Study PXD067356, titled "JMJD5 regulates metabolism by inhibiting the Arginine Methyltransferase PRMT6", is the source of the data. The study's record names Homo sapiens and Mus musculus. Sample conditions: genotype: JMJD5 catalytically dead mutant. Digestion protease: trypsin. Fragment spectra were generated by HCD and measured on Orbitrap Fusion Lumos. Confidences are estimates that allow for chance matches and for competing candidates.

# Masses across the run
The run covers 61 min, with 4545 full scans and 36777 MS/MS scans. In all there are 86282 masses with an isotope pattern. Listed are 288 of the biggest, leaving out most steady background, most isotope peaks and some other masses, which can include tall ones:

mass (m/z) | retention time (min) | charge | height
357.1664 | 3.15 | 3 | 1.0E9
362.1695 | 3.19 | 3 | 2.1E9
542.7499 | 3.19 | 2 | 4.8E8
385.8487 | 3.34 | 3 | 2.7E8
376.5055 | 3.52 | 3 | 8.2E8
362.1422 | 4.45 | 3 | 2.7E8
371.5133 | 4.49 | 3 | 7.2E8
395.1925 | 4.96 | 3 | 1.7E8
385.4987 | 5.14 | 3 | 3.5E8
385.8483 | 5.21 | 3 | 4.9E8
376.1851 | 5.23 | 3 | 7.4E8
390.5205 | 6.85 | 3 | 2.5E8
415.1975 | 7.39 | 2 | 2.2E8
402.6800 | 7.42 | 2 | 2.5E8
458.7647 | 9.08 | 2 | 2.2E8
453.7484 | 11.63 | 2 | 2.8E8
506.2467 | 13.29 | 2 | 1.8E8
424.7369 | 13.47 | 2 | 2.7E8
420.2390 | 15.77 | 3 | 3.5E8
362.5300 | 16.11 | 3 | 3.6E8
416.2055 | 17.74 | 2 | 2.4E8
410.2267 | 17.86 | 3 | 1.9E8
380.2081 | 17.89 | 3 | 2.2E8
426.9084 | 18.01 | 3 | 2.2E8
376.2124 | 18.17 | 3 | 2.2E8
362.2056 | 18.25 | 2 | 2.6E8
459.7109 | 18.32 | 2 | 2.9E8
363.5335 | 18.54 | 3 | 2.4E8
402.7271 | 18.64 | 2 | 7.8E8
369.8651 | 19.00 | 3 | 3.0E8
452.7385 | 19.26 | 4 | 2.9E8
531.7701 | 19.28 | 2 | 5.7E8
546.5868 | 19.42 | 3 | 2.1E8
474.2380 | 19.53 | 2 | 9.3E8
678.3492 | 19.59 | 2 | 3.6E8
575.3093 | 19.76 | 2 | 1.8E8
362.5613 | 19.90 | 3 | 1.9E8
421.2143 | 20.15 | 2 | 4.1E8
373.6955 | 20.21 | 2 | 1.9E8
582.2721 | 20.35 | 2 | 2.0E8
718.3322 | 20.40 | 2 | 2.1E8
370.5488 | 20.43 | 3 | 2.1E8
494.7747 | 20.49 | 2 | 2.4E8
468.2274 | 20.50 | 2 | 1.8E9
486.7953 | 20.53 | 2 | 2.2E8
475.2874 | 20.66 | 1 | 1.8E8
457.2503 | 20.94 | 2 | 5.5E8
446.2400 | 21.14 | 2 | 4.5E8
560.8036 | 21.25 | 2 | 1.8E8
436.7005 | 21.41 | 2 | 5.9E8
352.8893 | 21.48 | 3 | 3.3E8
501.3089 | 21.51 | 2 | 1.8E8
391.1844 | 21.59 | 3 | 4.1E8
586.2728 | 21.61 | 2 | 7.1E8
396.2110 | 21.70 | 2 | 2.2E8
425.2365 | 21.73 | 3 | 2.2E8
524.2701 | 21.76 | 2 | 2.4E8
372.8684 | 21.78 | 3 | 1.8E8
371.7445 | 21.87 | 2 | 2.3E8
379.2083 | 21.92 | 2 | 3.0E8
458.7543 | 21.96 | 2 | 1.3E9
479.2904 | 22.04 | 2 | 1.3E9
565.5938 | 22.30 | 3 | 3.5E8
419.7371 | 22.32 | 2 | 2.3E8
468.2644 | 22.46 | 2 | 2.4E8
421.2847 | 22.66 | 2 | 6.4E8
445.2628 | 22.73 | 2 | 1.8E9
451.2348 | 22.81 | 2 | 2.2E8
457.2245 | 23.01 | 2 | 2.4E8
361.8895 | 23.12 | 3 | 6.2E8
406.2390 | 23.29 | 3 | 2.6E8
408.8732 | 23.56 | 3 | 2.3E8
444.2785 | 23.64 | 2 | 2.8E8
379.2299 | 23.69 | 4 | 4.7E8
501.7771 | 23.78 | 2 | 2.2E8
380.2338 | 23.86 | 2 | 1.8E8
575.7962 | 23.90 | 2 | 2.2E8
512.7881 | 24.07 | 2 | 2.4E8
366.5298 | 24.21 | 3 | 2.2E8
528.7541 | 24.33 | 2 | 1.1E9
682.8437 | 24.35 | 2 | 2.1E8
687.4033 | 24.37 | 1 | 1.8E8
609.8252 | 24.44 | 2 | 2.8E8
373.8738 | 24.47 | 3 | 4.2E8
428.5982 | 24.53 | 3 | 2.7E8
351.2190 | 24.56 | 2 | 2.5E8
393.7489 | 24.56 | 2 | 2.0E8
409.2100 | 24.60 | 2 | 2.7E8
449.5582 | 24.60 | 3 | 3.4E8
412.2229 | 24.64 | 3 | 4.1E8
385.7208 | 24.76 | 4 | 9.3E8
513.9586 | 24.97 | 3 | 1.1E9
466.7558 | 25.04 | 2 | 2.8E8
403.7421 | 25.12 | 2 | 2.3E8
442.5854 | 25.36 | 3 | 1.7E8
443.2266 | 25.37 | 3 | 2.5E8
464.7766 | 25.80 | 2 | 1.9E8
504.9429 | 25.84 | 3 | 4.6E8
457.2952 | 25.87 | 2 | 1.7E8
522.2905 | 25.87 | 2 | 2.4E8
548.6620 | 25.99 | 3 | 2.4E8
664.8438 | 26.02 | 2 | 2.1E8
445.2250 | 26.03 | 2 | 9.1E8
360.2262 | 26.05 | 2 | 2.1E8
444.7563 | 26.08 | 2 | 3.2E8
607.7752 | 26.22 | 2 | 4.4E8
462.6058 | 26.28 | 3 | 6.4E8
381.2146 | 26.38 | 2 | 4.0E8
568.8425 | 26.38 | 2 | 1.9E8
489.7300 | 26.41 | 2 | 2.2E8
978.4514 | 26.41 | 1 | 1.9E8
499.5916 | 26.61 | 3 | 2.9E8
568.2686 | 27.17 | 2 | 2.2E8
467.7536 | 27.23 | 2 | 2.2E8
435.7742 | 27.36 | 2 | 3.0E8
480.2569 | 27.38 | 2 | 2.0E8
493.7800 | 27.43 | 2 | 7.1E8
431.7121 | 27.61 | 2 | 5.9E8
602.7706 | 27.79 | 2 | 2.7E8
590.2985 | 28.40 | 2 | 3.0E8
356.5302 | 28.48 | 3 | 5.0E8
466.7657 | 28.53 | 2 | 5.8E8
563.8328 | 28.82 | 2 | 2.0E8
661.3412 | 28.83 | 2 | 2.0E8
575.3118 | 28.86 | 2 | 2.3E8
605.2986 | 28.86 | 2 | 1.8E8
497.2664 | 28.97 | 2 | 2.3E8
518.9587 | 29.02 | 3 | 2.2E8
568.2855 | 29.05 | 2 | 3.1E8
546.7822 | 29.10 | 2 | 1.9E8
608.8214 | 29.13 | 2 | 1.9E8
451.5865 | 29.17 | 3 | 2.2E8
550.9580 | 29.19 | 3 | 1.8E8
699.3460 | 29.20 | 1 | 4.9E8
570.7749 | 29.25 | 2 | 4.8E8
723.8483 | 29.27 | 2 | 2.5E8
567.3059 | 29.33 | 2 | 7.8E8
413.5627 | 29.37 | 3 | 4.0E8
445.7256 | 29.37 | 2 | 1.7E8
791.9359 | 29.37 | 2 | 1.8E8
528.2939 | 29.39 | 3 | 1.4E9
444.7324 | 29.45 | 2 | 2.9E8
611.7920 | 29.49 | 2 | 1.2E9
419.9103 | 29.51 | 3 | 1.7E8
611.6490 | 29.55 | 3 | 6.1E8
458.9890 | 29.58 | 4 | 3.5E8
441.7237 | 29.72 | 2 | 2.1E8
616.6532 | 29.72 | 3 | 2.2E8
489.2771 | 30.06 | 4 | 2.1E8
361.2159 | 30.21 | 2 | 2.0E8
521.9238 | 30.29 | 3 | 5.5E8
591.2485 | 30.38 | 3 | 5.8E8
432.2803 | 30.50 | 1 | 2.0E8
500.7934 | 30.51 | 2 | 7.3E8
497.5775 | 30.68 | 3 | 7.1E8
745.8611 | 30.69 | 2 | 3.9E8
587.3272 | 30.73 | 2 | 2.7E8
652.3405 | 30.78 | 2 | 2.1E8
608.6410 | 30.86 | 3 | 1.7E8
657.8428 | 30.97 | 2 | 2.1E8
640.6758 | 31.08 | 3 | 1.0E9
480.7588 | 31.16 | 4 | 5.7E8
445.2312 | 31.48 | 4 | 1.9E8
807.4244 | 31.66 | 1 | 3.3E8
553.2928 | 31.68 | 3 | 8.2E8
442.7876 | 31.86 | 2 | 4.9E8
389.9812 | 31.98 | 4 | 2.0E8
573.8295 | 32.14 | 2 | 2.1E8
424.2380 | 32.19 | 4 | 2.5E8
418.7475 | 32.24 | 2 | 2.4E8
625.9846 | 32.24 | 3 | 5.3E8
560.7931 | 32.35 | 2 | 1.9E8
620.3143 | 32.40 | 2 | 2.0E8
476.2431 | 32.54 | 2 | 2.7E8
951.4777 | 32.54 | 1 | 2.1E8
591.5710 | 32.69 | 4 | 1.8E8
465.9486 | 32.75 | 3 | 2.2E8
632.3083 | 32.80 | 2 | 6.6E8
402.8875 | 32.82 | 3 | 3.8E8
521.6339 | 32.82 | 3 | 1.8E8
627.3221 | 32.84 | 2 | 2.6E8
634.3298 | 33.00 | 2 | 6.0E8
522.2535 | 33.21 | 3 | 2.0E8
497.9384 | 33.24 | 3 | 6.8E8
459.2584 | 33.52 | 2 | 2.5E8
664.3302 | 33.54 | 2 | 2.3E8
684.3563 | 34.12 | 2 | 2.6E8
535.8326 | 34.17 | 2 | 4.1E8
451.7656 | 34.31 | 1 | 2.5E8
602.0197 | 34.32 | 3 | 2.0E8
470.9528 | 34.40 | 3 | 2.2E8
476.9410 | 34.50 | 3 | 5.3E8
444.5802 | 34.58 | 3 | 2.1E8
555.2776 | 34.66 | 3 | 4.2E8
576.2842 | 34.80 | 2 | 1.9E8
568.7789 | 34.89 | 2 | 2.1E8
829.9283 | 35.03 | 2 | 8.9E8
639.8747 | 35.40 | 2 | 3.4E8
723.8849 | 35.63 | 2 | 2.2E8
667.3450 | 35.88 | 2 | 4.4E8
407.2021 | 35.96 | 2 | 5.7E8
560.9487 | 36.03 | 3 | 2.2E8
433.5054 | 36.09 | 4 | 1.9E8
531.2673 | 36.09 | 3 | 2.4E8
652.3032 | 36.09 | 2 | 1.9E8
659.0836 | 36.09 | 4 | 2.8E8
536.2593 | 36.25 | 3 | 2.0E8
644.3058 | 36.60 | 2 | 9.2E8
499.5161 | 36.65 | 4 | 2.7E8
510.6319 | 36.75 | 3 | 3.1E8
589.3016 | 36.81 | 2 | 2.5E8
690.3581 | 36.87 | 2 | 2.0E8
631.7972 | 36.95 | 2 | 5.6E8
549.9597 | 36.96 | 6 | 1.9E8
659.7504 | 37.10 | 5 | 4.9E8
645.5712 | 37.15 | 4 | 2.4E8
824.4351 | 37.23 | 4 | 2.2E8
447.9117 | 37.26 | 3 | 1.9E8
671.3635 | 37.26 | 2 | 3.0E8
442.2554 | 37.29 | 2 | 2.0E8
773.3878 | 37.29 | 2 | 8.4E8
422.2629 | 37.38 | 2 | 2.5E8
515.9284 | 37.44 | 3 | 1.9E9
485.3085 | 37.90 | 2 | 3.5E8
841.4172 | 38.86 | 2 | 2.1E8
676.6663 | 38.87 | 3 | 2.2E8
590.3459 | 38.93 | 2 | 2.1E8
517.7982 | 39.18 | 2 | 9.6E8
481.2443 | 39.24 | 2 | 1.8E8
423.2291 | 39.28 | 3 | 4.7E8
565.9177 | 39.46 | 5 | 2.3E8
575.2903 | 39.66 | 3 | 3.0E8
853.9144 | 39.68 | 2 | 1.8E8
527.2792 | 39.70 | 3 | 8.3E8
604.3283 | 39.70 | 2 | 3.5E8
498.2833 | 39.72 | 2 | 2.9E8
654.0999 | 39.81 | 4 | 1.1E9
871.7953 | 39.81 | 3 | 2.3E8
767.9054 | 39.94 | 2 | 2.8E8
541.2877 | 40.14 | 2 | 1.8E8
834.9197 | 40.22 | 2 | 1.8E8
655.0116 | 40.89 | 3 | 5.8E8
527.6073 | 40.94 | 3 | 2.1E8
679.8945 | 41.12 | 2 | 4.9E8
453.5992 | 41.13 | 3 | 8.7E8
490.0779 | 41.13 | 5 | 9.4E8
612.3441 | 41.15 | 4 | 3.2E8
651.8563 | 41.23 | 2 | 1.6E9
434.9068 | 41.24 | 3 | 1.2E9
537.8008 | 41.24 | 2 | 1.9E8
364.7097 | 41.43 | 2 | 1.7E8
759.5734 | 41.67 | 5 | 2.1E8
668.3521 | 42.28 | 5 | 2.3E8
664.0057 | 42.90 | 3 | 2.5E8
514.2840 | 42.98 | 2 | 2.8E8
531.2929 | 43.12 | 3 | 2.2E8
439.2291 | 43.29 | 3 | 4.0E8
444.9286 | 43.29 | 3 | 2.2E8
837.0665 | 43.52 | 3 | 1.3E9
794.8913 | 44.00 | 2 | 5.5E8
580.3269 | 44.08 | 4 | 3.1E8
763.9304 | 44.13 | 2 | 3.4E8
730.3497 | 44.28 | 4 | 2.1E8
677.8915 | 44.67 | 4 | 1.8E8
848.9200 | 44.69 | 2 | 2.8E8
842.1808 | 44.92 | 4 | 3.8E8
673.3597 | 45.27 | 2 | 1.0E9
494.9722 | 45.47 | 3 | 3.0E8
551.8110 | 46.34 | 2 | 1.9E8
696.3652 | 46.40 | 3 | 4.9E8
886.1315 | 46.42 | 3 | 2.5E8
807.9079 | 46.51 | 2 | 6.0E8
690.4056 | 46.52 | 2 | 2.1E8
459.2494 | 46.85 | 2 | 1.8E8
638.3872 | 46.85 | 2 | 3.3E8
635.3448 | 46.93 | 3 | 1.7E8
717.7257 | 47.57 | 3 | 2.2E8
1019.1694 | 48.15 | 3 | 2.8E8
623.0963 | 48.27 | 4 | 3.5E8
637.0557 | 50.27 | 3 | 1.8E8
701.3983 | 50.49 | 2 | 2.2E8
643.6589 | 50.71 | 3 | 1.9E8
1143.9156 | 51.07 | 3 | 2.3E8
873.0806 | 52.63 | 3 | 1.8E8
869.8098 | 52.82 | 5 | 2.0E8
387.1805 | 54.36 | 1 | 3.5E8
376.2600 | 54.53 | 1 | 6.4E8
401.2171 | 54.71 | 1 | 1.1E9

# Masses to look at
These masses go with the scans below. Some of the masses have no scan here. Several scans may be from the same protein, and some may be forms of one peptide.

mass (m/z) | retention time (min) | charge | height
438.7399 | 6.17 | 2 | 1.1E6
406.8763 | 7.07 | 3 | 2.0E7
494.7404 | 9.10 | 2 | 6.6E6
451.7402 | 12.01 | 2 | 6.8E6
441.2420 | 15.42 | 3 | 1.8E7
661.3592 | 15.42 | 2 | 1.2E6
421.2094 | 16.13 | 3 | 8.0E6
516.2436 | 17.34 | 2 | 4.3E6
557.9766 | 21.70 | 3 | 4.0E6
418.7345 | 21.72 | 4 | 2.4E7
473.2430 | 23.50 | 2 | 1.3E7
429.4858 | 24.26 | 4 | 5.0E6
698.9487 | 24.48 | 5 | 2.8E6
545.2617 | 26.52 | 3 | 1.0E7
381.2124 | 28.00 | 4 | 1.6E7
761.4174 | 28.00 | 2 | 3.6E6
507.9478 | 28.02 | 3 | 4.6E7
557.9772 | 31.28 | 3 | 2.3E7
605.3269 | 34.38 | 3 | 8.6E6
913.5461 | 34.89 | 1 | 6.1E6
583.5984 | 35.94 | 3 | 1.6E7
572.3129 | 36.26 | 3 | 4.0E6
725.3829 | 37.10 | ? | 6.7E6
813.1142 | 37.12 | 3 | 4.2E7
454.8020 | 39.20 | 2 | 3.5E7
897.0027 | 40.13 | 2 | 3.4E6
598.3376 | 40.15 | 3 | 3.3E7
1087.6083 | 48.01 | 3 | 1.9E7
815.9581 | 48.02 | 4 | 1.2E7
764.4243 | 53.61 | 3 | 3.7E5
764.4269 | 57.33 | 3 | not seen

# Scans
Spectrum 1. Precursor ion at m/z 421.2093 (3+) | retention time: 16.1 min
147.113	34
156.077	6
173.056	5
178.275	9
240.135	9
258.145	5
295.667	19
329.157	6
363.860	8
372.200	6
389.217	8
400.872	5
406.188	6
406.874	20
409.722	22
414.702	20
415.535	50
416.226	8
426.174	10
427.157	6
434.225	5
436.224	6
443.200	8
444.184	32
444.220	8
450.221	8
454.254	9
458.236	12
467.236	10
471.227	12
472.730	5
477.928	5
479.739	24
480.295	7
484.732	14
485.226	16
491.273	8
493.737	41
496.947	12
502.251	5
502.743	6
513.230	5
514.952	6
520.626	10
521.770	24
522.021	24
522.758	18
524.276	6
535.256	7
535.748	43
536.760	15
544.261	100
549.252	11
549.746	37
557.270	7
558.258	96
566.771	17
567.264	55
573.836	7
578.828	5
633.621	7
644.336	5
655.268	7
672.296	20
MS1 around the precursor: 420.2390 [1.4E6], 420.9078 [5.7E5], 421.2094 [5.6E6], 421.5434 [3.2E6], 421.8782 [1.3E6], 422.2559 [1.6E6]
Putative IDs: {"[Carbamyl]-ERDLDRASEK": "85%"}
Ion assignments:
mz,ion
558.258,b9^2+
415.535,precursor-NH3^3+
493.737,b8^2+
549.746,b9-NH3^2+
147.113,y1
444.184,b3
409.722,y7^2+
672.296,b5
414.702,b6^2+
295.667,y5^2+
485.226,b8-NH3^2+
484.732,b8-H2O^2+
549.252,b9-H2O^2+
426.174,b3-H2O
467.236,y8^2+
450.221,b7^2+
363.860,y9^3+
444.220,internal RASE
655.268,b5-NH3
557.270,b4
427.157,b3-NH3
406.188,b6-NH3^2+
156.077,b2-H2O^2+
329.157,b2
434.225,y4
258.145,y2-H2O
173.056,b1

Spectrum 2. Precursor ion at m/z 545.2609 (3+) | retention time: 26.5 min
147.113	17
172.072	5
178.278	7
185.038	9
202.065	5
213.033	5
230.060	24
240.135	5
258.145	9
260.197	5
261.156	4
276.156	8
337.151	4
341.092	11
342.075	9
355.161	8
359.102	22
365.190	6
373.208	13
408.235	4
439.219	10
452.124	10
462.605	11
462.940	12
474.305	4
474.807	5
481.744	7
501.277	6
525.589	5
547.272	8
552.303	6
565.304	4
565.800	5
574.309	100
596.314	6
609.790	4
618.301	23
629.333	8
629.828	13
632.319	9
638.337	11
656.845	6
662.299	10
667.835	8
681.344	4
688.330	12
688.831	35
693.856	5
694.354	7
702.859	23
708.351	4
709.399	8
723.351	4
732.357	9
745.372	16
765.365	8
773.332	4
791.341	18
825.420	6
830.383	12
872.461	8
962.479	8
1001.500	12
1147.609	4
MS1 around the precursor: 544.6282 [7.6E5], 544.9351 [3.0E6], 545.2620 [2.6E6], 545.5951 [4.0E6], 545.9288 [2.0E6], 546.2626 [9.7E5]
Putative IDs: {"GSISRMPIEDSSPEK via the M+1 peak": "40%"}
Ion assignments:
mz,ion
688.831,y12^2+ isotope
791.341,y7
147.113,y1
373.208,y3
688.330,y12^2+
662.299,y6
258.145,b3
632.319,b6
276.156,y2
547.272,y5
365.190,b7^2+
501.277,b5
240.135,b3-H2O
773.332,y7-H2O

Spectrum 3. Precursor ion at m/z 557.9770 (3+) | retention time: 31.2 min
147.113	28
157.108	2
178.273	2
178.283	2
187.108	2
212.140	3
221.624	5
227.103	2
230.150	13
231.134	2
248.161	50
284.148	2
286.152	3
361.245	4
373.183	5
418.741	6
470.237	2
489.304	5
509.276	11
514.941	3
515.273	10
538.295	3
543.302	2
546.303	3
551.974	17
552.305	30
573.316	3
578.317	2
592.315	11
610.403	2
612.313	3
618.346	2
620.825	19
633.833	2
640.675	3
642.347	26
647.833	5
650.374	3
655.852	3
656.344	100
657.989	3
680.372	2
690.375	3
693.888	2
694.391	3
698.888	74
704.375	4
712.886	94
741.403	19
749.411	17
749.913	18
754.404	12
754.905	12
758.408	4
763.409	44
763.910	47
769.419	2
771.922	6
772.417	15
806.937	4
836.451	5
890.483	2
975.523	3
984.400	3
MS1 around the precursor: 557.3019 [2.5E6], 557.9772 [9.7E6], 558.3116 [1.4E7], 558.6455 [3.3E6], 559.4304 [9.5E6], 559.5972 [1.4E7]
Putative IDs: {"RESPPIRAFEGAITK": "99%"}
Ion assignments:
mz,ion
656.344,b12^2+
712.886,b13^2+
248.161,y2
763.910,b14^2+ isotope
763.409,b14^2+
552.305,precursor-NH3^3+
147.113,y1
620.825,b11^2+
749.913,y14-H2O^2+ isotope
749.411,y14-H2O^2+
551.974,precursor-H2O^3+
230.150,y2-H2O
754.905,b14-H2O^2+ isotope
754.404,b14-H2O^2+
592.315,b10^2+
418.741,b7^2+
647.833,b12-NH3^2+
836.451,y8
489.304,y5
373.183,b3
361.245,y3
704.375,b13-NH3^2+
758.408,y14^2+
975.523,y9-NH3
286.152,b2
694.391,y13^2+ isotope
612.313,b11-NH3^2+
650.374,y12^2+
680.372,b6
693.888,y13^2+
618.346,y6
284.148,b5^2+
231.134,y2-NH3
470.237,b4
890.483,b8-NH3

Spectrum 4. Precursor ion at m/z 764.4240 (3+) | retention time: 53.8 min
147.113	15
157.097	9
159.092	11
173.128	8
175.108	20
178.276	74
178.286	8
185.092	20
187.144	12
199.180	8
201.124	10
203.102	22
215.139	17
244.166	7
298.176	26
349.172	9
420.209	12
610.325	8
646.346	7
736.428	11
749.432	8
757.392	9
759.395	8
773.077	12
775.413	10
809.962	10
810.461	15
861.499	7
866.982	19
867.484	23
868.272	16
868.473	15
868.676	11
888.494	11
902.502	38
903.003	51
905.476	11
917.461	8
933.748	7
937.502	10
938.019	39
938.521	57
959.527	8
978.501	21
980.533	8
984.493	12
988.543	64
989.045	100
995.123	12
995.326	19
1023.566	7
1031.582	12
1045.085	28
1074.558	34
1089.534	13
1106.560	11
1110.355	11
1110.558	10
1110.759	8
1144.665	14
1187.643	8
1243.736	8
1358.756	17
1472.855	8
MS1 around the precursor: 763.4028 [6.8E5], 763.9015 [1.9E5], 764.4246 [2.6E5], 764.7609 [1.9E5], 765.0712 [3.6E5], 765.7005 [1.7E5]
Putative IDs: {"TTITAANFIDVIITRQIASDK": "99%"}
Ion assignments:
mz,ion
989.045,y18^2+ isotope
988.543,y18^2+
938.521,y17^2+ isotope
903.003,y16^2+ isotope
938.019,y17^2+
902.502,y16^2+
1045.085,y19^2+
298.176,b3-H2O
867.484,y15^2+ isotope
203.102,b2
175.108,a2
185.092,b2-H2O
866.982,y15^2+
1358.756,y12
810.461,y14^2+ isotope
147.113,y1
1144.665,y10
1031.582,y9
420.209,y4
736.428,y13^2+
809.962,y14^2+
349.172,y3
1243.736,y11

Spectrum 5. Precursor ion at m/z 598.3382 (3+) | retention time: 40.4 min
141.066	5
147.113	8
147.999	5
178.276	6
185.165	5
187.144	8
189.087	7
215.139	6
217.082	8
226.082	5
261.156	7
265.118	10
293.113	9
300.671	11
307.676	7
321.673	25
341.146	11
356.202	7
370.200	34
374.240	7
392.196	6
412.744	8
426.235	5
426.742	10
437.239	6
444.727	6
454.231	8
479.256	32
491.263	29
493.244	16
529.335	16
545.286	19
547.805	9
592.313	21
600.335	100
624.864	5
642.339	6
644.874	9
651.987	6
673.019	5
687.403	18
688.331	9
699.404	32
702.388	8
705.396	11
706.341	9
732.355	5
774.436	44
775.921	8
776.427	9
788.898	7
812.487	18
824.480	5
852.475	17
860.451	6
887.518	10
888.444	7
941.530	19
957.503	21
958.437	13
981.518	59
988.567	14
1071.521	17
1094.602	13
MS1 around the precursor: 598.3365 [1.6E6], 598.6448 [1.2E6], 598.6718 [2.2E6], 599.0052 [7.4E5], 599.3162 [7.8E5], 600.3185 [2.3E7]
Putative IDs: {"LSRGMPPLEIVPENIK": "99%"}
Ion assignments:
mz,ion
600.335,y5
981.518,b9
370.200,b7^2+
699.404,y6
491.263,b9^2+
321.673,b6^2+
941.530,y8
545.286,b5
812.487,y7
852.475,b8
1094.602,b10
341.146,internal PEN
300.671,y5^2+
426.742,b8^2+
547.805,b10^2+
454.231,internal PENI
147.113,y1
374.240,y3
642.339,b6
437.239,internal PPLE
824.480,a8
624.864,y11^2+

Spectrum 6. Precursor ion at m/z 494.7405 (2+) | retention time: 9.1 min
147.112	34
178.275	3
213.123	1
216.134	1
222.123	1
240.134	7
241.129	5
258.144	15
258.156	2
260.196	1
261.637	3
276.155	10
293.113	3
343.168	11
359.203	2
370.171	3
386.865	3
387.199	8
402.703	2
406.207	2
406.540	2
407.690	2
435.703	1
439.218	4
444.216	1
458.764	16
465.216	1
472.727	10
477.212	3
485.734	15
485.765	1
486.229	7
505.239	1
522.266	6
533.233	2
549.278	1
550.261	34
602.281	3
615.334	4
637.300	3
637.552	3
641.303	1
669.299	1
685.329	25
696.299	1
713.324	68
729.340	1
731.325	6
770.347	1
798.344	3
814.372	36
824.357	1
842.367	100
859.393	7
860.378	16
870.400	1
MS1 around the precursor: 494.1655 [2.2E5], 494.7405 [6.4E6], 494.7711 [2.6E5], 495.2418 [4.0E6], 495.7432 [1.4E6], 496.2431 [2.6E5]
Putative IDs: {"TREYYEK": "99%"}
Ion assignments:
mz,ion
842.367,b6
713.324,b5
814.372,a6
147.112,y1
550.261,b4
685.329,a5
258.144,y2-H2O
485.734,precursor-H2O^2+
276.155,y2
387.199,b3
486.229,precursor-NH3^2+
522.266,a4
731.325,y5
241.129,b2-NH3
439.218,y3
602.281,y4
293.113,internal EY
370.171,b3-NH3
533.233,b4-NH3
359.203,a3
258.156,b2
696.299,b5-NH3
435.703,y6-NH3^2+
870.400,y6-NH3
444.216,y6^2+
824.357,b6-H2O

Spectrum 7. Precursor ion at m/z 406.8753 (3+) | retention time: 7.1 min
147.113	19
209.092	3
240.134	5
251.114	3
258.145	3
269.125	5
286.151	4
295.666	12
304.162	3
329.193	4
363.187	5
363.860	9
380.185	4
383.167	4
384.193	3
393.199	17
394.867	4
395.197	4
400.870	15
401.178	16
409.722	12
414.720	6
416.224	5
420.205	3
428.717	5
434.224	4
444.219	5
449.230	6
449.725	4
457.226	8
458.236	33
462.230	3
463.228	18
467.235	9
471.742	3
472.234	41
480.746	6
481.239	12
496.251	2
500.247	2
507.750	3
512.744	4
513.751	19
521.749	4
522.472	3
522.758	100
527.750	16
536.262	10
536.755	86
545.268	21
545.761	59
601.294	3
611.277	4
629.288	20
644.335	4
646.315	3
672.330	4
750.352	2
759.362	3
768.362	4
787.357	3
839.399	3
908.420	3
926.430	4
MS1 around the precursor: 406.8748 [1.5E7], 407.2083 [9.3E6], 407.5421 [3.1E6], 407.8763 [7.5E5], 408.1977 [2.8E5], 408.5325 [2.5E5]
Compared with scan 1, the neutral mass is about 43.00 Da lighter. Recurring here: scan 1's y1, y4, y5^2+, y7^2+, y8^2+ and y9^3+. Moved by the same mass, divided by the ion's charge: that scan's b2 to 286.151, b3 to 401.178, b5 to 629.288, b6^2+ to 393.199, b7^2+ to 428.717.
Putative IDs: {"ERDLDRASEK": "99%"}
Ion assignments:
mz,ion
536.755,b9^2+
472.234,b8^2+
629.288,b5
147.113,y1
463.228,b8-H2O^2+
393.199,b6^2+
401.178,b3
527.750,b9-H2O^2+
400.870,precursor-H2O^3+
409.722,y7^2+
295.666,y5^2+
363.860,y9^3+
467.235,y8^2+
428.717,b7^2+
269.125,b2-NH3
444.219,internal RASE
363.187,y3
286.151,b2
434.224,y4
768.362,b6-NH3
383.167,b3-H2O
611.277,b5-H2O
926.430,b8-NH3
258.145,y2-H2O
384.193,b6-H2O^2+
839.399,b7-NH3
420.205,b7-NH3^2+
601.294,a5
500.247,internal RDLD
496.251,b4-H2O

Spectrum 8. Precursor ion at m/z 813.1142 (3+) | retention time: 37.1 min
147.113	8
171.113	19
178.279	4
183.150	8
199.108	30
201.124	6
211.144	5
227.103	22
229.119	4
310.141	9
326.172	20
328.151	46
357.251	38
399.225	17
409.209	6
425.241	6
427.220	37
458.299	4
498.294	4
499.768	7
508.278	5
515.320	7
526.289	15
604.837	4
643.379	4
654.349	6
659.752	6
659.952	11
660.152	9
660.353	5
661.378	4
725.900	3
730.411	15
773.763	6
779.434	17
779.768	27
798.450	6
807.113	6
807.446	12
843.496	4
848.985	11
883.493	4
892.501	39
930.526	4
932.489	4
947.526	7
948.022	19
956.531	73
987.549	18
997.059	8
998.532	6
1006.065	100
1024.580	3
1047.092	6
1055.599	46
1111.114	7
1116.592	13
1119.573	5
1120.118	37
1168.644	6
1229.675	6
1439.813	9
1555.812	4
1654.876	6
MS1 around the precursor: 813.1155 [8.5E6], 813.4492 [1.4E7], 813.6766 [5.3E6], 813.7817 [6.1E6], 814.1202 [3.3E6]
Putative IDs: {"TPEVVQSTRPIIEGSISQGTPIK": "99%"}
Ion assignments:
mz,ion
1006.065,y19^2+
956.531,y18^2+
1055.599,y20^2+
328.151,b3
892.501,y17^2+
357.251,y3
427.220,b4
1120.118,y21^2+
199.108,b2
779.768,y22^3+ isotope
227.103,internal PE
326.172,internal PEV
948.022,y18-NH3^2+
171.113,a2
987.549,y10
779.434,y22^3+
399.225,a4
730.411,y7
526.289,b5
1116.592,y11
807.446,precursor-NH3^3+
848.985,y16^2+
1439.813,y14
310.141,b3-H2O
997.059,y19-H2O^2+
183.150,internal PI-CO
147.113,y1
515.320,y5
947.526,y18-H2O^2+
499.768,b9^2+
1111.114,y21-H2O^2+
1229.675,y12
1047.092,y20-NH3^2+
201.124,internal SI
1168.644,y22^2+
425.241,internal PEVV
998.532,b9
807.113,precursor-H2O^3+
654.349,b6
409.209,b4-H2O
508.278,b5-H2O
211.144,internal PI
604.837,b11^2+
498.294,y5-NH3
930.526,y9
229.119,internal EV
643.379,y6
843.496,y8
458.299,y4
883.493,y17-H2O^2+
661.378,b12^2+
725.900,b13^2+

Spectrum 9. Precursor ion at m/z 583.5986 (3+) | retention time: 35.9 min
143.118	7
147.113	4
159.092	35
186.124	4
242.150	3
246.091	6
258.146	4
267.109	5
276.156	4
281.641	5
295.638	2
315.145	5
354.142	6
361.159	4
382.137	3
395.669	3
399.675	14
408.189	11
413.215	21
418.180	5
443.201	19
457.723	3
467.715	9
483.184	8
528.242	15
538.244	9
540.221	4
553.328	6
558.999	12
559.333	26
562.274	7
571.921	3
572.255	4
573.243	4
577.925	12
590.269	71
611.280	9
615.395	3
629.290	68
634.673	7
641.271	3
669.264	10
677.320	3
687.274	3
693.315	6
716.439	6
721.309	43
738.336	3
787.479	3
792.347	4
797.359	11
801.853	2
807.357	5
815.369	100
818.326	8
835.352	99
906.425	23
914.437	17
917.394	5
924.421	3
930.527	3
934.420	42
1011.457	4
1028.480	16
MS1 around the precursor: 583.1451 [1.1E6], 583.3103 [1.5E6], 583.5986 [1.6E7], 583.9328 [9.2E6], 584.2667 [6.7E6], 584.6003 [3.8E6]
Putative IDs: {"[Carbamyl]-DRQFMNVWTDHEK": "90%"}
Ion assignments:
mz,ion
815.369,y6
835.352,b6
590.269,b4
629.290,y5
721.309,b5
934.420,b7
159.092,imm(W)
906.425,a7
413.215,y3
443.201,b3
914.437,y7
1028.480,y8
528.242,y4
399.675,y6-NH3^2+
577.925,precursor-NH3^3+
797.359,y6-H2O
408.189,y6^2+
611.280,b9^2+
467.715,b7^2+
483.184,internal TDHE
818.326,b6-NH3
562.274,a4
246.091,internal MN
354.142,internal TDH
693.315,a5
917.394,b7-NH3
807.357,a6
315.145,b2
267.109,internal HE
418.180,b6^2+
361.159,b5^2+
540.221,internal WTDH
573.243,b4-NH3
276.156,y2
572.255,b4-H2O
1011.457,y8-NH3
258.146,y2-H2O
147.113,y1
457.723,y7^2+
382.137,internal DHE
295.638,b4^2+

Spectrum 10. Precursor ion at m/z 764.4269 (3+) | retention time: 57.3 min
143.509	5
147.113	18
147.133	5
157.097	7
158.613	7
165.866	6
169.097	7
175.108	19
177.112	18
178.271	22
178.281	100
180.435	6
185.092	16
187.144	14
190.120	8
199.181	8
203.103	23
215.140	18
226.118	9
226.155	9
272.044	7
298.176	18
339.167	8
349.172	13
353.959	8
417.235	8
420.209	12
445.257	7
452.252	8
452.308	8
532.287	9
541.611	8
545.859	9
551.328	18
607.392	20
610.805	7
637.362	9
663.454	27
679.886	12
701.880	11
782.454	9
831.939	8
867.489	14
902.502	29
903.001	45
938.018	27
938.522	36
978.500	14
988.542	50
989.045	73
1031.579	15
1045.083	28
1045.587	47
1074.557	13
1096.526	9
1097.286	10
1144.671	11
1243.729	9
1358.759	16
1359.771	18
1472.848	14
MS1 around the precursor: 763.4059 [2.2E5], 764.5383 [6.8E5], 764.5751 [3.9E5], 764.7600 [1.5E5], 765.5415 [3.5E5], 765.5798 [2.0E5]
Same precursor as scan 4, but 4 min later. Shared peaks include scan 4's y9, y10, y11, y12, y16^2+, y17^2+, y18^2+ and y19^2+.
Putative IDs: {"TTITAANFIDVIITRQIASDK": "99%"}
Ion assignments:
mz,ion
989.045,y18^2+ isotope
988.542,y18^2+
1045.587,y19^2+ isotope
903.001,y16^2+ isotope
938.522,y17^2+ isotope
902.502,y16^2+
1045.083,y19^2+
938.018,y17^2+
203.103,b2
175.108,a2
1359.771,y12 isotope
147.113,y1
298.176,b3-H2O
185.092,b2-H2O
1358.759,y12
1031.579,y9
349.172,y3
420.209,y4
679.886,y12^2+
1144.671,y10
1243.729,y11
417.235,b4

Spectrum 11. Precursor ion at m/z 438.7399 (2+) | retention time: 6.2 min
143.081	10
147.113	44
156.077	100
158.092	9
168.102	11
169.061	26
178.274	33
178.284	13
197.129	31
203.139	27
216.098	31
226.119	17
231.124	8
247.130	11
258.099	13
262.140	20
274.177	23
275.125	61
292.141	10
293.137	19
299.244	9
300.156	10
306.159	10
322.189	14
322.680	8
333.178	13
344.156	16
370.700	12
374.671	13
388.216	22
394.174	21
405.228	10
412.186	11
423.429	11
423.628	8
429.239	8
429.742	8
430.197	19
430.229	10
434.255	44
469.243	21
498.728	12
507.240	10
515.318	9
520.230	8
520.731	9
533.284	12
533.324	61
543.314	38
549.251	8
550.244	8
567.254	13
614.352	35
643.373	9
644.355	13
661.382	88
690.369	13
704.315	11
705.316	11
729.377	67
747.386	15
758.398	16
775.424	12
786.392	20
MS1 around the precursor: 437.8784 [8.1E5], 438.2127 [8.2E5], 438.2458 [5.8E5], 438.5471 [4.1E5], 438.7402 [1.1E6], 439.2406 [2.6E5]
Putative IDs: {"TNQVMRK": "99%"}
Ion assignments:
mz,ion
661.382,y5
533.324,y4
147.113,y1
434.255,y3
216.098,b2
388.216,y6^2+
758.398,y6-NH3
344.156,b3
644.355,y5-NH3
775.424,y6
430.229,precursor-NH3^2+
322.680,y5-NH3^2+

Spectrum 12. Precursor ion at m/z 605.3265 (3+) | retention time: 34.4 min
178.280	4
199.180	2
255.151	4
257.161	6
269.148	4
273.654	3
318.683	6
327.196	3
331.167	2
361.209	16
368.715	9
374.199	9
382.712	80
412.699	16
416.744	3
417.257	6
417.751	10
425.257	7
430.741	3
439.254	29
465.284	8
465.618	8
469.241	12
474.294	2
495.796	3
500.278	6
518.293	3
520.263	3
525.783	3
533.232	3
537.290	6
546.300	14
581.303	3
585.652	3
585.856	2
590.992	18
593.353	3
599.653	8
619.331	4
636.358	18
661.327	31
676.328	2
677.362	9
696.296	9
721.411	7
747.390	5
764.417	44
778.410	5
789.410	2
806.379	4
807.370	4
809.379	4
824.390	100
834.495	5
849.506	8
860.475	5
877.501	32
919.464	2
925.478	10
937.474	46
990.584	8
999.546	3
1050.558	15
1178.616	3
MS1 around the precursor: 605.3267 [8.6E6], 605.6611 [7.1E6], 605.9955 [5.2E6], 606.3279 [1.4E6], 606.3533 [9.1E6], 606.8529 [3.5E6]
Putative IDs: {"[Carbamyl]-HRSIVQIIYDENRK": "55%"}
Ion assignments:
mz,ion
824.390,y6
382.712,b6^2+
937.474,y7
764.417,b6
877.501,b7
661.327,y5
439.254,b7^2+
636.358,b5
412.699,y6^2+
1050.558,y8
546.300,y4
469.241,y7^2+
374.199,b6-NH3^2+
990.584,b8
599.653,precursor-NH3^3+
849.506,a7
537.290,b4
417.257,y3
318.683,b5^2+
747.390,b6-NH3
860.475,b7-NH3
619.331,b5-NH3
807.370,y6-NH3
806.379,y6-H2O
269.148,b4^2+
430.741,b7-NH3^2+
525.783,y8^2+
1178.616,y9
273.654,y4^2+
520.263,b4-NH3
581.303,y9-NH3^2+
495.796,b8^2+
919.464,y7-H2O
331.167,y5^2+

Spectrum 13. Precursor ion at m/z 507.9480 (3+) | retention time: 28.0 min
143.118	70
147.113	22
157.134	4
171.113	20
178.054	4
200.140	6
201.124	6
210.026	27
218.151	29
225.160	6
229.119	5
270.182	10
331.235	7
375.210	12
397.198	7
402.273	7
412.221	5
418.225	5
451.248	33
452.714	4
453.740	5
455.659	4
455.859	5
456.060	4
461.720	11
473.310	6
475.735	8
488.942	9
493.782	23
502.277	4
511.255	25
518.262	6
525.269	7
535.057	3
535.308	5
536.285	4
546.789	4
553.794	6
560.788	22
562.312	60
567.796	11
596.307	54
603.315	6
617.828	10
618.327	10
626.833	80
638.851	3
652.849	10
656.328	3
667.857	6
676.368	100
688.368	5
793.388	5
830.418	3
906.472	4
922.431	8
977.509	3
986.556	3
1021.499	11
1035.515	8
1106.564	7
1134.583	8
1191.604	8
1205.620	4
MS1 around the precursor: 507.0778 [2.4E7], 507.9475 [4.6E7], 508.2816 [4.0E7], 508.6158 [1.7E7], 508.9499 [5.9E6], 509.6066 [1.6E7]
Putative IDs: {"GLVEHGRNWAAIAK": "99%"}
Ion assignments:
mz,ion
676.368,y12^2+
626.833,y11^2+
143.118,a2
562.312,y10^2+
596.307,b11^2+
451.248,y12^3+
218.151,y2
493.782,y9^2+
147.113,y1
560.788,b10^2+
171.113,b2
375.210,b7^2+
618.327,y11-H2O^2+ isotope
617.828,y11-H2O^2+
270.182,b3
652.849,b12^2+
488.942,y13^3+
1191.604,b11
525.269,b9^2+
402.273,y4
331.235,y3
201.124,y2-NH3
200.140,y2-H2O
667.857,y12-NH3^2+
553.794,y10-NH3^2+
473.310,y5
229.119,internal VE
688.368,b13^2+
418.225,y11^3+
502.277,precursor-NH3^3+
536.285,b5
986.556,y9

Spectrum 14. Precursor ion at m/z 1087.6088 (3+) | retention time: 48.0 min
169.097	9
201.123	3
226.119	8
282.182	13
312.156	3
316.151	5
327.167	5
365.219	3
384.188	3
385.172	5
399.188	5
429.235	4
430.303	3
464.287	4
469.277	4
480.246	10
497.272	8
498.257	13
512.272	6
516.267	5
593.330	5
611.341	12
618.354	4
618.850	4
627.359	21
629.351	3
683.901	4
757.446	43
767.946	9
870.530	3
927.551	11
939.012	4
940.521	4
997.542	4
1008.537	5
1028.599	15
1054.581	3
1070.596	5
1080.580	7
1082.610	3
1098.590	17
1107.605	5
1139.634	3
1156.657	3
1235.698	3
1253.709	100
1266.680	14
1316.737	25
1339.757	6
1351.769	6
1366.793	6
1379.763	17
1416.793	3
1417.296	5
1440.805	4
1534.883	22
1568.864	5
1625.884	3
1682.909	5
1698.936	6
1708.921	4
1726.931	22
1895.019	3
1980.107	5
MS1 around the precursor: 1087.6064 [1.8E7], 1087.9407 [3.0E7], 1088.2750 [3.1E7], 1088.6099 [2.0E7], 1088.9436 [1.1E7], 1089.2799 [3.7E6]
Putative IDs: {"ISVESIPSLRGSITQGTPALPQTGIPTEALVK": "99%"}
Ion assignments:
mz,ion
1253.709,y12
757.446,y7
1316.737,y26^2+
1726.931,b17
1534.883,y15
627.359,y12^2+
1028.599,y10
498.257,b5-H2O
282.182,b3-H2O
611.341,b6-H2O
927.551,y9
767.946,y15^2+
169.097,internal PA
497.272,internal PQTGI
226.119,internal PQ
1339.757,b13
512.272,internal PTEAL
1366.793,y13
1698.936,a17
1417.296,y28^2+ isotope
327.167,internal PQT
1568.864,b15
316.151,internal SVE
516.267,b5
399.188,internal PTEA
939.012,b19-H2O^2+
429.235,b4
1708.921,b17-H2O
1440.805,b14
618.850,y12-NH3^2+
683.901,y13^2+
618.354,y12-H2O^2+
629.351,b6
1156.657,y11
1235.698,y12-H2O
430.303,y4
1895.019,b19
384.188,internal QGTP
201.123,b2
1625.884,b16
1082.610,b10
1139.634,b11
1416.793,y28^2+
870.530,y8

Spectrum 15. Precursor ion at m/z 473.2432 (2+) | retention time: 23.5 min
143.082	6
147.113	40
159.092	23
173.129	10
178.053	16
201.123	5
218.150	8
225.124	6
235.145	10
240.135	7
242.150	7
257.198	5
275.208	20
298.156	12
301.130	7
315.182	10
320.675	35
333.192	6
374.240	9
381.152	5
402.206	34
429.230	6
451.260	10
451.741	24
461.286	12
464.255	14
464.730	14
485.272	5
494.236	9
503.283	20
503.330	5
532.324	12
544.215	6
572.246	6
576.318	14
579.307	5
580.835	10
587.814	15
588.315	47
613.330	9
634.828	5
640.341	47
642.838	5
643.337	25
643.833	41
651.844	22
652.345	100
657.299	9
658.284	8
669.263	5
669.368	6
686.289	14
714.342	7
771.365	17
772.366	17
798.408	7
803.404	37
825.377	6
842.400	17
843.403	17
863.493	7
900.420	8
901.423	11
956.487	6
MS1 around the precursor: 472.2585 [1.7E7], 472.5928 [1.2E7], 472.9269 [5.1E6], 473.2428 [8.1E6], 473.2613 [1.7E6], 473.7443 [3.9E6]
Putative IDs: {"[Carbamyl]-VYHENIK": "85%"}
Ion assignments:
mz,ion
640.341,y5
147.113,y1
803.404,y6
320.675,y5^2+
402.206,y6^2+
503.283,y4
464.730,precursor-NH3^2+
686.289,b5
374.240,y3
494.236,internal HENI
544.215,internal YHEN
143.082,b1
572.246,b4
485.272,y4-H2O
669.263,b5-NH3
381.152,internal HEN

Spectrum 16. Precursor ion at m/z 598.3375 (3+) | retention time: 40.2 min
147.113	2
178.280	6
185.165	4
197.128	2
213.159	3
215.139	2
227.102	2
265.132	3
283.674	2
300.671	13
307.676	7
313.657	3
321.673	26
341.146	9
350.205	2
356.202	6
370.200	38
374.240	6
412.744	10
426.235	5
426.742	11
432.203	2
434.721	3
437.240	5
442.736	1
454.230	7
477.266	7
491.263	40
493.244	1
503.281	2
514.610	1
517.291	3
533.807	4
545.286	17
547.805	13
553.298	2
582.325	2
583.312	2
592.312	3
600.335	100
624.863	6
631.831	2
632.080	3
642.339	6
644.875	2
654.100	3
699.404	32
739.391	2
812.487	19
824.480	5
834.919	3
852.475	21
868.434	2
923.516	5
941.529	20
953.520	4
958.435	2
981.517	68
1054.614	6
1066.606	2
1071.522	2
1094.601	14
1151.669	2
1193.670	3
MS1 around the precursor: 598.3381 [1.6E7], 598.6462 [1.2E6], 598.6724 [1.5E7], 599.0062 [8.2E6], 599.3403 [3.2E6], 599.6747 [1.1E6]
Same precursor as scan 5 and at about the same time. The peaks in common include scan 5's y1, y3, y5, y5^2+, y6, y7, y8 and y11^2+.
Putative IDs: {"LSRGMPPLEIVPENIK": "99%"}
Ion assignments:
mz,ion
600.335,y5
981.517,b9
491.263,b9^2+
370.200,b7^2+
699.404,y6
321.673,b6^2+
852.475,b8
941.529,y8
812.487,y7
545.286,b5
1094.601,b10
300.671,y5^2+
547.805,b10^2+
426.742,b8^2+
341.146,internal PEN
454.230,internal PENI
1054.614,y9
624.863,y11^2+
642.339,b6
374.240,y3
437.240,internal PPLE
923.516,y8-H2O
824.480,a8
953.520,a9
185.165,internal IV-CO
1193.670,b11
213.159,internal IV
517.291,a5
503.281,y4
1151.669,y10
583.312,y5-NH3
739.391,b7
582.325,y5-H2O
147.113,y1
1066.606,a10
197.128,internal VP
227.102,internal PE
350.205,y6^2+
432.203,internal SRGM

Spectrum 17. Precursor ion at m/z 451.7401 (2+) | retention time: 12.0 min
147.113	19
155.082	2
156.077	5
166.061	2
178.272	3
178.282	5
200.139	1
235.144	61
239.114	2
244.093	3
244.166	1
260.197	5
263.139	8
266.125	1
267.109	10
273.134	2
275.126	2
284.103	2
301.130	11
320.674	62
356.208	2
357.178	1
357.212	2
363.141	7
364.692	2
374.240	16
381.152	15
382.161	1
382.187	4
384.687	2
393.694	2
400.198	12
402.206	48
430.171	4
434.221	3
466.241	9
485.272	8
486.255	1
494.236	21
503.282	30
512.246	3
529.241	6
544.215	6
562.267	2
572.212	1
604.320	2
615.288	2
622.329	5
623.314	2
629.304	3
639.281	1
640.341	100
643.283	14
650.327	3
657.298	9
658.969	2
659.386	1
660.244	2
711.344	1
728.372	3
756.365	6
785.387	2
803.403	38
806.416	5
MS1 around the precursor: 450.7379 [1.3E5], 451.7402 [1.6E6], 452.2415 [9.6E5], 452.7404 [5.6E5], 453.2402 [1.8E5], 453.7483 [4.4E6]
Relative to scan 15, this peptide measures about 43.01 Da lighter. Recurring here: that scan's y1, y3, y4, y5, y5^2+, y6 and y6^2+. Shifted by that mass: scan 15's b4 to 529.241, b5 to 643.283.
Putative IDs: {"VYHENIK": "99%"}
Ion assignments:
mz,ion
640.341,y5
320.674,y5^2+
235.144,a2
402.206,y6^2+
803.403,y6
503.282,y4
494.236,internal HENI
147.113,y1
374.240,y3
381.152,internal HEN
643.283,b5
400.198,b3
301.130,internal YH
267.109,internal HE
263.139,b2
485.272,y4-H2O
363.141,internal HEN-H2O
544.215,internal YHEN
756.365,b6
529.241,b4
622.329,y5-H2O
260.197,y2
430.171,internal YHE
382.187,b3-H2O
244.093,internal EN
728.372,a6
357.212,y3-NH3
239.114,internal HE-CO
615.288,a5
785.387,y6-H2O
623.314,y5-NH3
393.694,y6-NH3^2+
273.134,internal YH-CO
357.178,internal ENI
486.255,y4-NH3

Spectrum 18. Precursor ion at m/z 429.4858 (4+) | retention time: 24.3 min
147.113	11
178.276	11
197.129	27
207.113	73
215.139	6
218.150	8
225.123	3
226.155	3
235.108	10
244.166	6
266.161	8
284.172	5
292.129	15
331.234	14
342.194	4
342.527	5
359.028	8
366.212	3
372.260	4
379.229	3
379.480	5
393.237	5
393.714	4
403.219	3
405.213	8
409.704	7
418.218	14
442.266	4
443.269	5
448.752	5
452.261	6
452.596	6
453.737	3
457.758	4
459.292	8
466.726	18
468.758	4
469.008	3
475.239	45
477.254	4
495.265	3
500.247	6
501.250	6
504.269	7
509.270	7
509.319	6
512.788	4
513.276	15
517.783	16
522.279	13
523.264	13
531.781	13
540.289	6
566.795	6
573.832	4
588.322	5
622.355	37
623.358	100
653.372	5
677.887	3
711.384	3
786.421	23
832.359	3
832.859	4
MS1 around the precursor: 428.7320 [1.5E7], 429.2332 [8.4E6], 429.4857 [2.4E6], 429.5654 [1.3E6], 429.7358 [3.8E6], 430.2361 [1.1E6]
Putative IDs: {"[Carbamyl]-RRHNLDNLLQQHK": "75%"}
Ion assignments:
mz,ion
475.239,b7^2+
466.726,b7-NH3^2+
418.218,b6^2+
531.781,b8^2+
523.264,y4-NH3
522.279,y4-H2O
147.113,y1
266.161,y2-H2O
409.704,b6-NH3^2+
540.289,y4
284.172,y2
588.322,b9^2+
653.372,y5

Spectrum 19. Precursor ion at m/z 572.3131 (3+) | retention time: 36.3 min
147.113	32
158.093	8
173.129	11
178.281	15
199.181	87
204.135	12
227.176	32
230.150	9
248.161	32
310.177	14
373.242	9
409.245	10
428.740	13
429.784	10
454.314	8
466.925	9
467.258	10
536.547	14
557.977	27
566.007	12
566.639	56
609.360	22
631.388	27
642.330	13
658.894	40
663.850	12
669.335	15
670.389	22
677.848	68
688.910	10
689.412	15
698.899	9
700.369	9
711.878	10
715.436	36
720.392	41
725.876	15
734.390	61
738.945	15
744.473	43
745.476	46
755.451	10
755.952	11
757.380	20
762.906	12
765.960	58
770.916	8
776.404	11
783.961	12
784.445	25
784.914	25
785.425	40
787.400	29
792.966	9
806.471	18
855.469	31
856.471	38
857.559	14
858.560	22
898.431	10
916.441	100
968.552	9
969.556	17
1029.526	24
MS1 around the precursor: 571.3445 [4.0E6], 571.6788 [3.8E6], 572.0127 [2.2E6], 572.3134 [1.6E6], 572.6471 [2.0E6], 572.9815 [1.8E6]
Putative IDs: none found

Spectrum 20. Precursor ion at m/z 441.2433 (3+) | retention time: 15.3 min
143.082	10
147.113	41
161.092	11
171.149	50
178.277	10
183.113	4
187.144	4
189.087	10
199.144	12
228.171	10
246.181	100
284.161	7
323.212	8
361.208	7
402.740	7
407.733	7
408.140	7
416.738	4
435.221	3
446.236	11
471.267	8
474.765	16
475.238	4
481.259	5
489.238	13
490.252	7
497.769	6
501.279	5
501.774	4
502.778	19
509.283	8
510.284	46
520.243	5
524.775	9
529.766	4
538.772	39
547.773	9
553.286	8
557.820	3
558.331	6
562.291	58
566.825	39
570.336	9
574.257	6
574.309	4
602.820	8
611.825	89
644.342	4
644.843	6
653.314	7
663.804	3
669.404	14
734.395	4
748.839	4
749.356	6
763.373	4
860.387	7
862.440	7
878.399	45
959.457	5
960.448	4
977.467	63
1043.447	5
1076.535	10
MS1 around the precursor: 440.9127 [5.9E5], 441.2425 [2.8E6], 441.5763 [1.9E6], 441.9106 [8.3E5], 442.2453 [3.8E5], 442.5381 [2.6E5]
Putative IDs: {"VVERGKYEDVK": "99%"}
Ion assignments:
mz,ion
246.181,y2
611.825,y10^2+
562.291,y9^2+
171.149,a2
147.113,y1
538.772,b9^2+
669.404,b6
199.144,b2
1076.535,b9
228.171,y2-H2O
553.286,y9-H2O^2+
602.820,y10-H2O^2+
471.267,internal ERGK
408.140,internal YED
653.314,y5
490.252,y4
407.733,b7-H2O^2+
361.208,y3
497.769,y8^2+
481.259,b8^2+
529.766,b9-H2O^2+
416.738,b7^2+

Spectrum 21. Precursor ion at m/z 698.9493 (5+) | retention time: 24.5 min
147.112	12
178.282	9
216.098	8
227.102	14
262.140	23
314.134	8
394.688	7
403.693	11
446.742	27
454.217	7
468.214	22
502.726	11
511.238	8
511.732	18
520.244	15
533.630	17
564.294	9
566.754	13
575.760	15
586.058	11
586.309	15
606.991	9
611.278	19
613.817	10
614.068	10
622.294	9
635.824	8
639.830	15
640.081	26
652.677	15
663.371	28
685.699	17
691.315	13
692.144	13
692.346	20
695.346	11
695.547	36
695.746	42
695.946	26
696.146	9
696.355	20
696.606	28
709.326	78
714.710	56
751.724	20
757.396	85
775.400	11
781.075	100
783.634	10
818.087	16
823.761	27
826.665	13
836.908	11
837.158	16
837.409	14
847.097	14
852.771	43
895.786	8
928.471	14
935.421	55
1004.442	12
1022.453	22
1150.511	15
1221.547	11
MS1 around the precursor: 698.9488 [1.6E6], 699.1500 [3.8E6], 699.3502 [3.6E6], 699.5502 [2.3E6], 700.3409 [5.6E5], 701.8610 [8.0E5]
Putative IDs: {"TSNRYSPESQAQSVHHQRPGSRVSPENLVDK": "90%"}
Ion assignments:
mz,ion
781.075,y21^3+
757.396,y20^3+
709.326,b6
714.710,y19^3+
935.421,b8
852.771,y23^3+
695.746,precursor-NH3^5+ isotope
695.547,precursor-NH3^5+
823.761,y22^3+
695.946,precursor-NH3^5+ 2nd isotope
262.140,y2
1022.453,b9
468.214,b8^2+
611.278,b11^2+
511.732,b9^2+
685.699,y18^3+
1150.511,b10
652.677,y17^3+
575.760,b10^2+
227.102,internal PE
566.754,b10-H2O^2+
691.315,b6-H2O
147.112,y1
1004.442,b9-H2O
502.726,b9-H2O^2+
695.346,precursor-H2O^5+
1221.547,b11
403.693,b7^2+
613.817,y11-NH3^2+
696.146,precursor-NH3^5+ 3rd isotope
622.294,b5
606.991,y16^3+
895.786,y24^3+
216.098,internal SQ
314.134,internal SPE
394.688,b7-H2O^2+

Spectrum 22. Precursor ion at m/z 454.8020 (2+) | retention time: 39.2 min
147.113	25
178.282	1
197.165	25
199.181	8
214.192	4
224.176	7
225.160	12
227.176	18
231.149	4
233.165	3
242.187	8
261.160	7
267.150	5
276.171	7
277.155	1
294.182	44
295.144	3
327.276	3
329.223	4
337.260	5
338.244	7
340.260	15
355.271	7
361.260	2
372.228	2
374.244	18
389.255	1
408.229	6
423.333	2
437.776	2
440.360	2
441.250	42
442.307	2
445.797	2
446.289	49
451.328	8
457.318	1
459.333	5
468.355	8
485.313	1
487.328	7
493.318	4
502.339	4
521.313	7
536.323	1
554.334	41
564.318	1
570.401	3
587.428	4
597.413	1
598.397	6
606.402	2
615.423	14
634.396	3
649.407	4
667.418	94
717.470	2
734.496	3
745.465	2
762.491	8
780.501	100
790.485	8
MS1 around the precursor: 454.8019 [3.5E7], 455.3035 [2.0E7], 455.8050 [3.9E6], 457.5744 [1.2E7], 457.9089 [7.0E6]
Putative IDs: {"KLILFFK": "99%"}
Ion assignments:
mz,ion
780.501,y6
667.418,y5
446.289,precursor-NH3^2+
294.182,y2
441.250,y3
554.334,y4
147.113,y1
227.176,internal LI
374.244,internal ILF
340.260,internal LIL
615.423,b5
225.160,b2-NH3
199.181,internal LI-CO
762.491,b6
451.328,b4-NH3
468.355,b4
242.187,b2
355.271,b3
276.171,y2-H2O
521.313,internal ILFF
487.328,internal LILF
261.160,internal LF
338.244,b3-NH3
224.176,b2-H2O
408.229,internal LFF
598.397,b5-NH3
267.150,internal FF-CO
337.260,b3-H2O
587.428,a5
214.192,a2
233.165,internal LF-CO
734.496,a6
295.144,internal FF
327.276,a3
745.465,b6-NH3
440.360,a4
445.797,precursor-H2O^2+
536.323,y4-H2O
597.413,b5-H2O
277.155,y2-NH3

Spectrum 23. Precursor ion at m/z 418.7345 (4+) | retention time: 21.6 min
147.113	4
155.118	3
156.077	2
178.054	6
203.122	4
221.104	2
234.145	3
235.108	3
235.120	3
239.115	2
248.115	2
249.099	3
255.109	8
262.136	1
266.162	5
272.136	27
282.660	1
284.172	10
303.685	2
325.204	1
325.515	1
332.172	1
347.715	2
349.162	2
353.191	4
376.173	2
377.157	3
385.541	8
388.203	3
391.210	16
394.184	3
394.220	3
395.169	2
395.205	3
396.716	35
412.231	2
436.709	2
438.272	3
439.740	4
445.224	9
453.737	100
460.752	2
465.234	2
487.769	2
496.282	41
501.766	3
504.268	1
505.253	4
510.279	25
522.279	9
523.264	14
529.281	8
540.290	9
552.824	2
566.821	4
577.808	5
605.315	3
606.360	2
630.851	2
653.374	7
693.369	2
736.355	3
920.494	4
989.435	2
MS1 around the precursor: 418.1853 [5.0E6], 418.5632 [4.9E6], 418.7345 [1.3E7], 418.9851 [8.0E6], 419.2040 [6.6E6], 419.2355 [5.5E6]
Putative IDs: {"RRHNLDNLLQQHK": "99%"}
Ion assignments:
mz,ion
453.737,b7^2+
396.716,b6^2+
510.279,b8^2+
523.264,y4-NH3
284.172,y2
445.224,b7-NH3^2+
540.290,y4
522.279,y4-H2O
653.374,y5
266.162,y2-H2O
566.821,b9^2+
147.113,y1
395.205,y3-NH3
394.184,internal QQH
394.220,y3-H2O
388.203,b6-NH3^2+
501.766,b8-NH3^2+
412.231,y3
630.851,b10^2+
262.136,y4-NH3^2+
282.660,b4^2+

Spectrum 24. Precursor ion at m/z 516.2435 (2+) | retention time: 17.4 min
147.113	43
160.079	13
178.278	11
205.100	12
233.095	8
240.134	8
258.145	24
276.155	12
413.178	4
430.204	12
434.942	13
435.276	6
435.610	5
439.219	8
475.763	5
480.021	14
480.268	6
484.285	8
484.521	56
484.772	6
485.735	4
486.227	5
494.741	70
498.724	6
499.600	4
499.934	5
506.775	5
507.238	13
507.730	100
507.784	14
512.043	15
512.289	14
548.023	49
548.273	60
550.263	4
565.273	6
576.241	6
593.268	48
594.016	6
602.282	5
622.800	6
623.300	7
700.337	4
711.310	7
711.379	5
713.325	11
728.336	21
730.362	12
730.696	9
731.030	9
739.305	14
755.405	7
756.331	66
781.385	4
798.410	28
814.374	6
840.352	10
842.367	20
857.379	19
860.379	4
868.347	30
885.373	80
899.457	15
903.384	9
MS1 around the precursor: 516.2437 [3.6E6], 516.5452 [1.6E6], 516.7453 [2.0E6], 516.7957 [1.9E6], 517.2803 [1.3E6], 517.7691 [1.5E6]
Compared with scan 6, the neutral mass is about 43.01 Da heavier. Shared peaks include scan 6's y1, y2, y3 and y4. Moved by the same mass: that scan's b3 to 430.204, b4 to 593.268, b5 to 756.331, b6 to 885.373.
Putative IDs: {"[Carbamyl]-TREYYEK": "85%"}
Ion assignments:
mz,ion
507.730,precursor-NH3^2+
885.373,b6
756.331,b5
593.268,b4
147.113,y1
868.347,b6-NH3
258.145,y2-H2O
728.336,a5
857.379,a6
739.305,b5-NH3
507.238,precursor-H2O^2+
276.155,y2
430.204,b3
439.219,y3
565.273,a4
576.241,b4-NH3
602.282,y4
413.178,b3-NH3

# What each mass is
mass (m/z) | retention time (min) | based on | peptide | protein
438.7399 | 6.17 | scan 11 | TNQVMRK | NCOR1
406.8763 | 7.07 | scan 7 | ERDLDRASEK | NCOR1
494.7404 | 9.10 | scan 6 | TREYYEK | NCOR1
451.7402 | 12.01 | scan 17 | VYHENIK | NCOR1
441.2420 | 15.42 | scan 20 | VVERGKYEDVK | NCOR1
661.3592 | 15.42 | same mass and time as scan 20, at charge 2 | VVERGKYEDVK | NCOR1
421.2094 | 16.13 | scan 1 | [Carbamyl]-ERDLDRASEK | NCOR1
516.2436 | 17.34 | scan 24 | [Carbamyl]-TREYYEK | NCOR1
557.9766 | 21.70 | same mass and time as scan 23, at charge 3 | RRHNLDNLLQQHK | NCOR1
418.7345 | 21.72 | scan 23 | RRHNLDNLLQQHK | NCOR1
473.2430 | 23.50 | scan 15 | [Carbamyl]-VYHENIK | NCOR1
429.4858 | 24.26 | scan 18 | [Carbamyl]-RRHNLDNLLQQHK (uncertain) | NCOR1, if the peptide is right
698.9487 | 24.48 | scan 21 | TSNRYSPESQAQSVHHQRPGSRVSPENLVDK | NCOR1
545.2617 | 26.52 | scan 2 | GSISRMPIEDSSPEK via the M+1 peak (only a guess) | NCOR1, if the peptide is right
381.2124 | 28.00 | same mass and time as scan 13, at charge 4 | GLVEHGRNWAAIAK | NCOR1
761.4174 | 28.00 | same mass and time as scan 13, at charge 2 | GLVEHGRNWAAIAK | NCOR1
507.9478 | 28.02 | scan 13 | GLVEHGRNWAAIAK | NCOR1
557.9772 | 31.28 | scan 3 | RESPPIRAFEGAITK | NCOR1
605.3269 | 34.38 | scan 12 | [Carbamyl]-HRSIVQIIYDENRK (uncertain) | NCOR1 (or a close relative), if the peptide is right
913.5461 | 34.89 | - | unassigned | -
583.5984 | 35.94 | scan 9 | [Carbamyl]-DRQFMNVWTDHEK | NCOR1
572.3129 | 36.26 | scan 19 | unassigned | -
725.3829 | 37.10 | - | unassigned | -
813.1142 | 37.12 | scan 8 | TPEVVQSTRPIIEGSISQGTPIK | NCOR1
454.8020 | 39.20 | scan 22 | KLILFFK | NCOR1
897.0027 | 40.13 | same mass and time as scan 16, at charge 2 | LSRGMPPLEIVPENIK | NCOR1
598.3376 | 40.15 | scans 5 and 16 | LSRGMPPLEIVPENIK | NCOR1
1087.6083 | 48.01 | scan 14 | ISVESIPSLRGSITQGTPALPQTGIPTEALVK | NCOR1
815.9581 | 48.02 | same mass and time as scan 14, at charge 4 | ISVESIPSLRGSITQGTPALPQTGIPTEALVK | NCOR1
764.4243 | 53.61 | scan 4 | TTITAANFIDVIITRQIASDK | NCOR1
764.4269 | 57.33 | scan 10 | TTITAANFIDVIITRQIASDK | NCOR1

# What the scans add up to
- Scans 1, 3, 4, 5, 6, 7, 8, 9, 10, 11, 13, 14, 15, 16, 17, 20, 21, 22, 23 and 24: 15 peptides of Nuclear receptor corepressor 1 (NCOR1, O75376). These scans cover residues 274-294, 338-344, 433-445, 639-652, 671-683, 843-852, 1153-1184, 1320-1334, 1367-1389, 1413-1439, 1925-1945 and 2097-2127 of its 2440 residues. Scans 2, 12 and 18 may belong here too.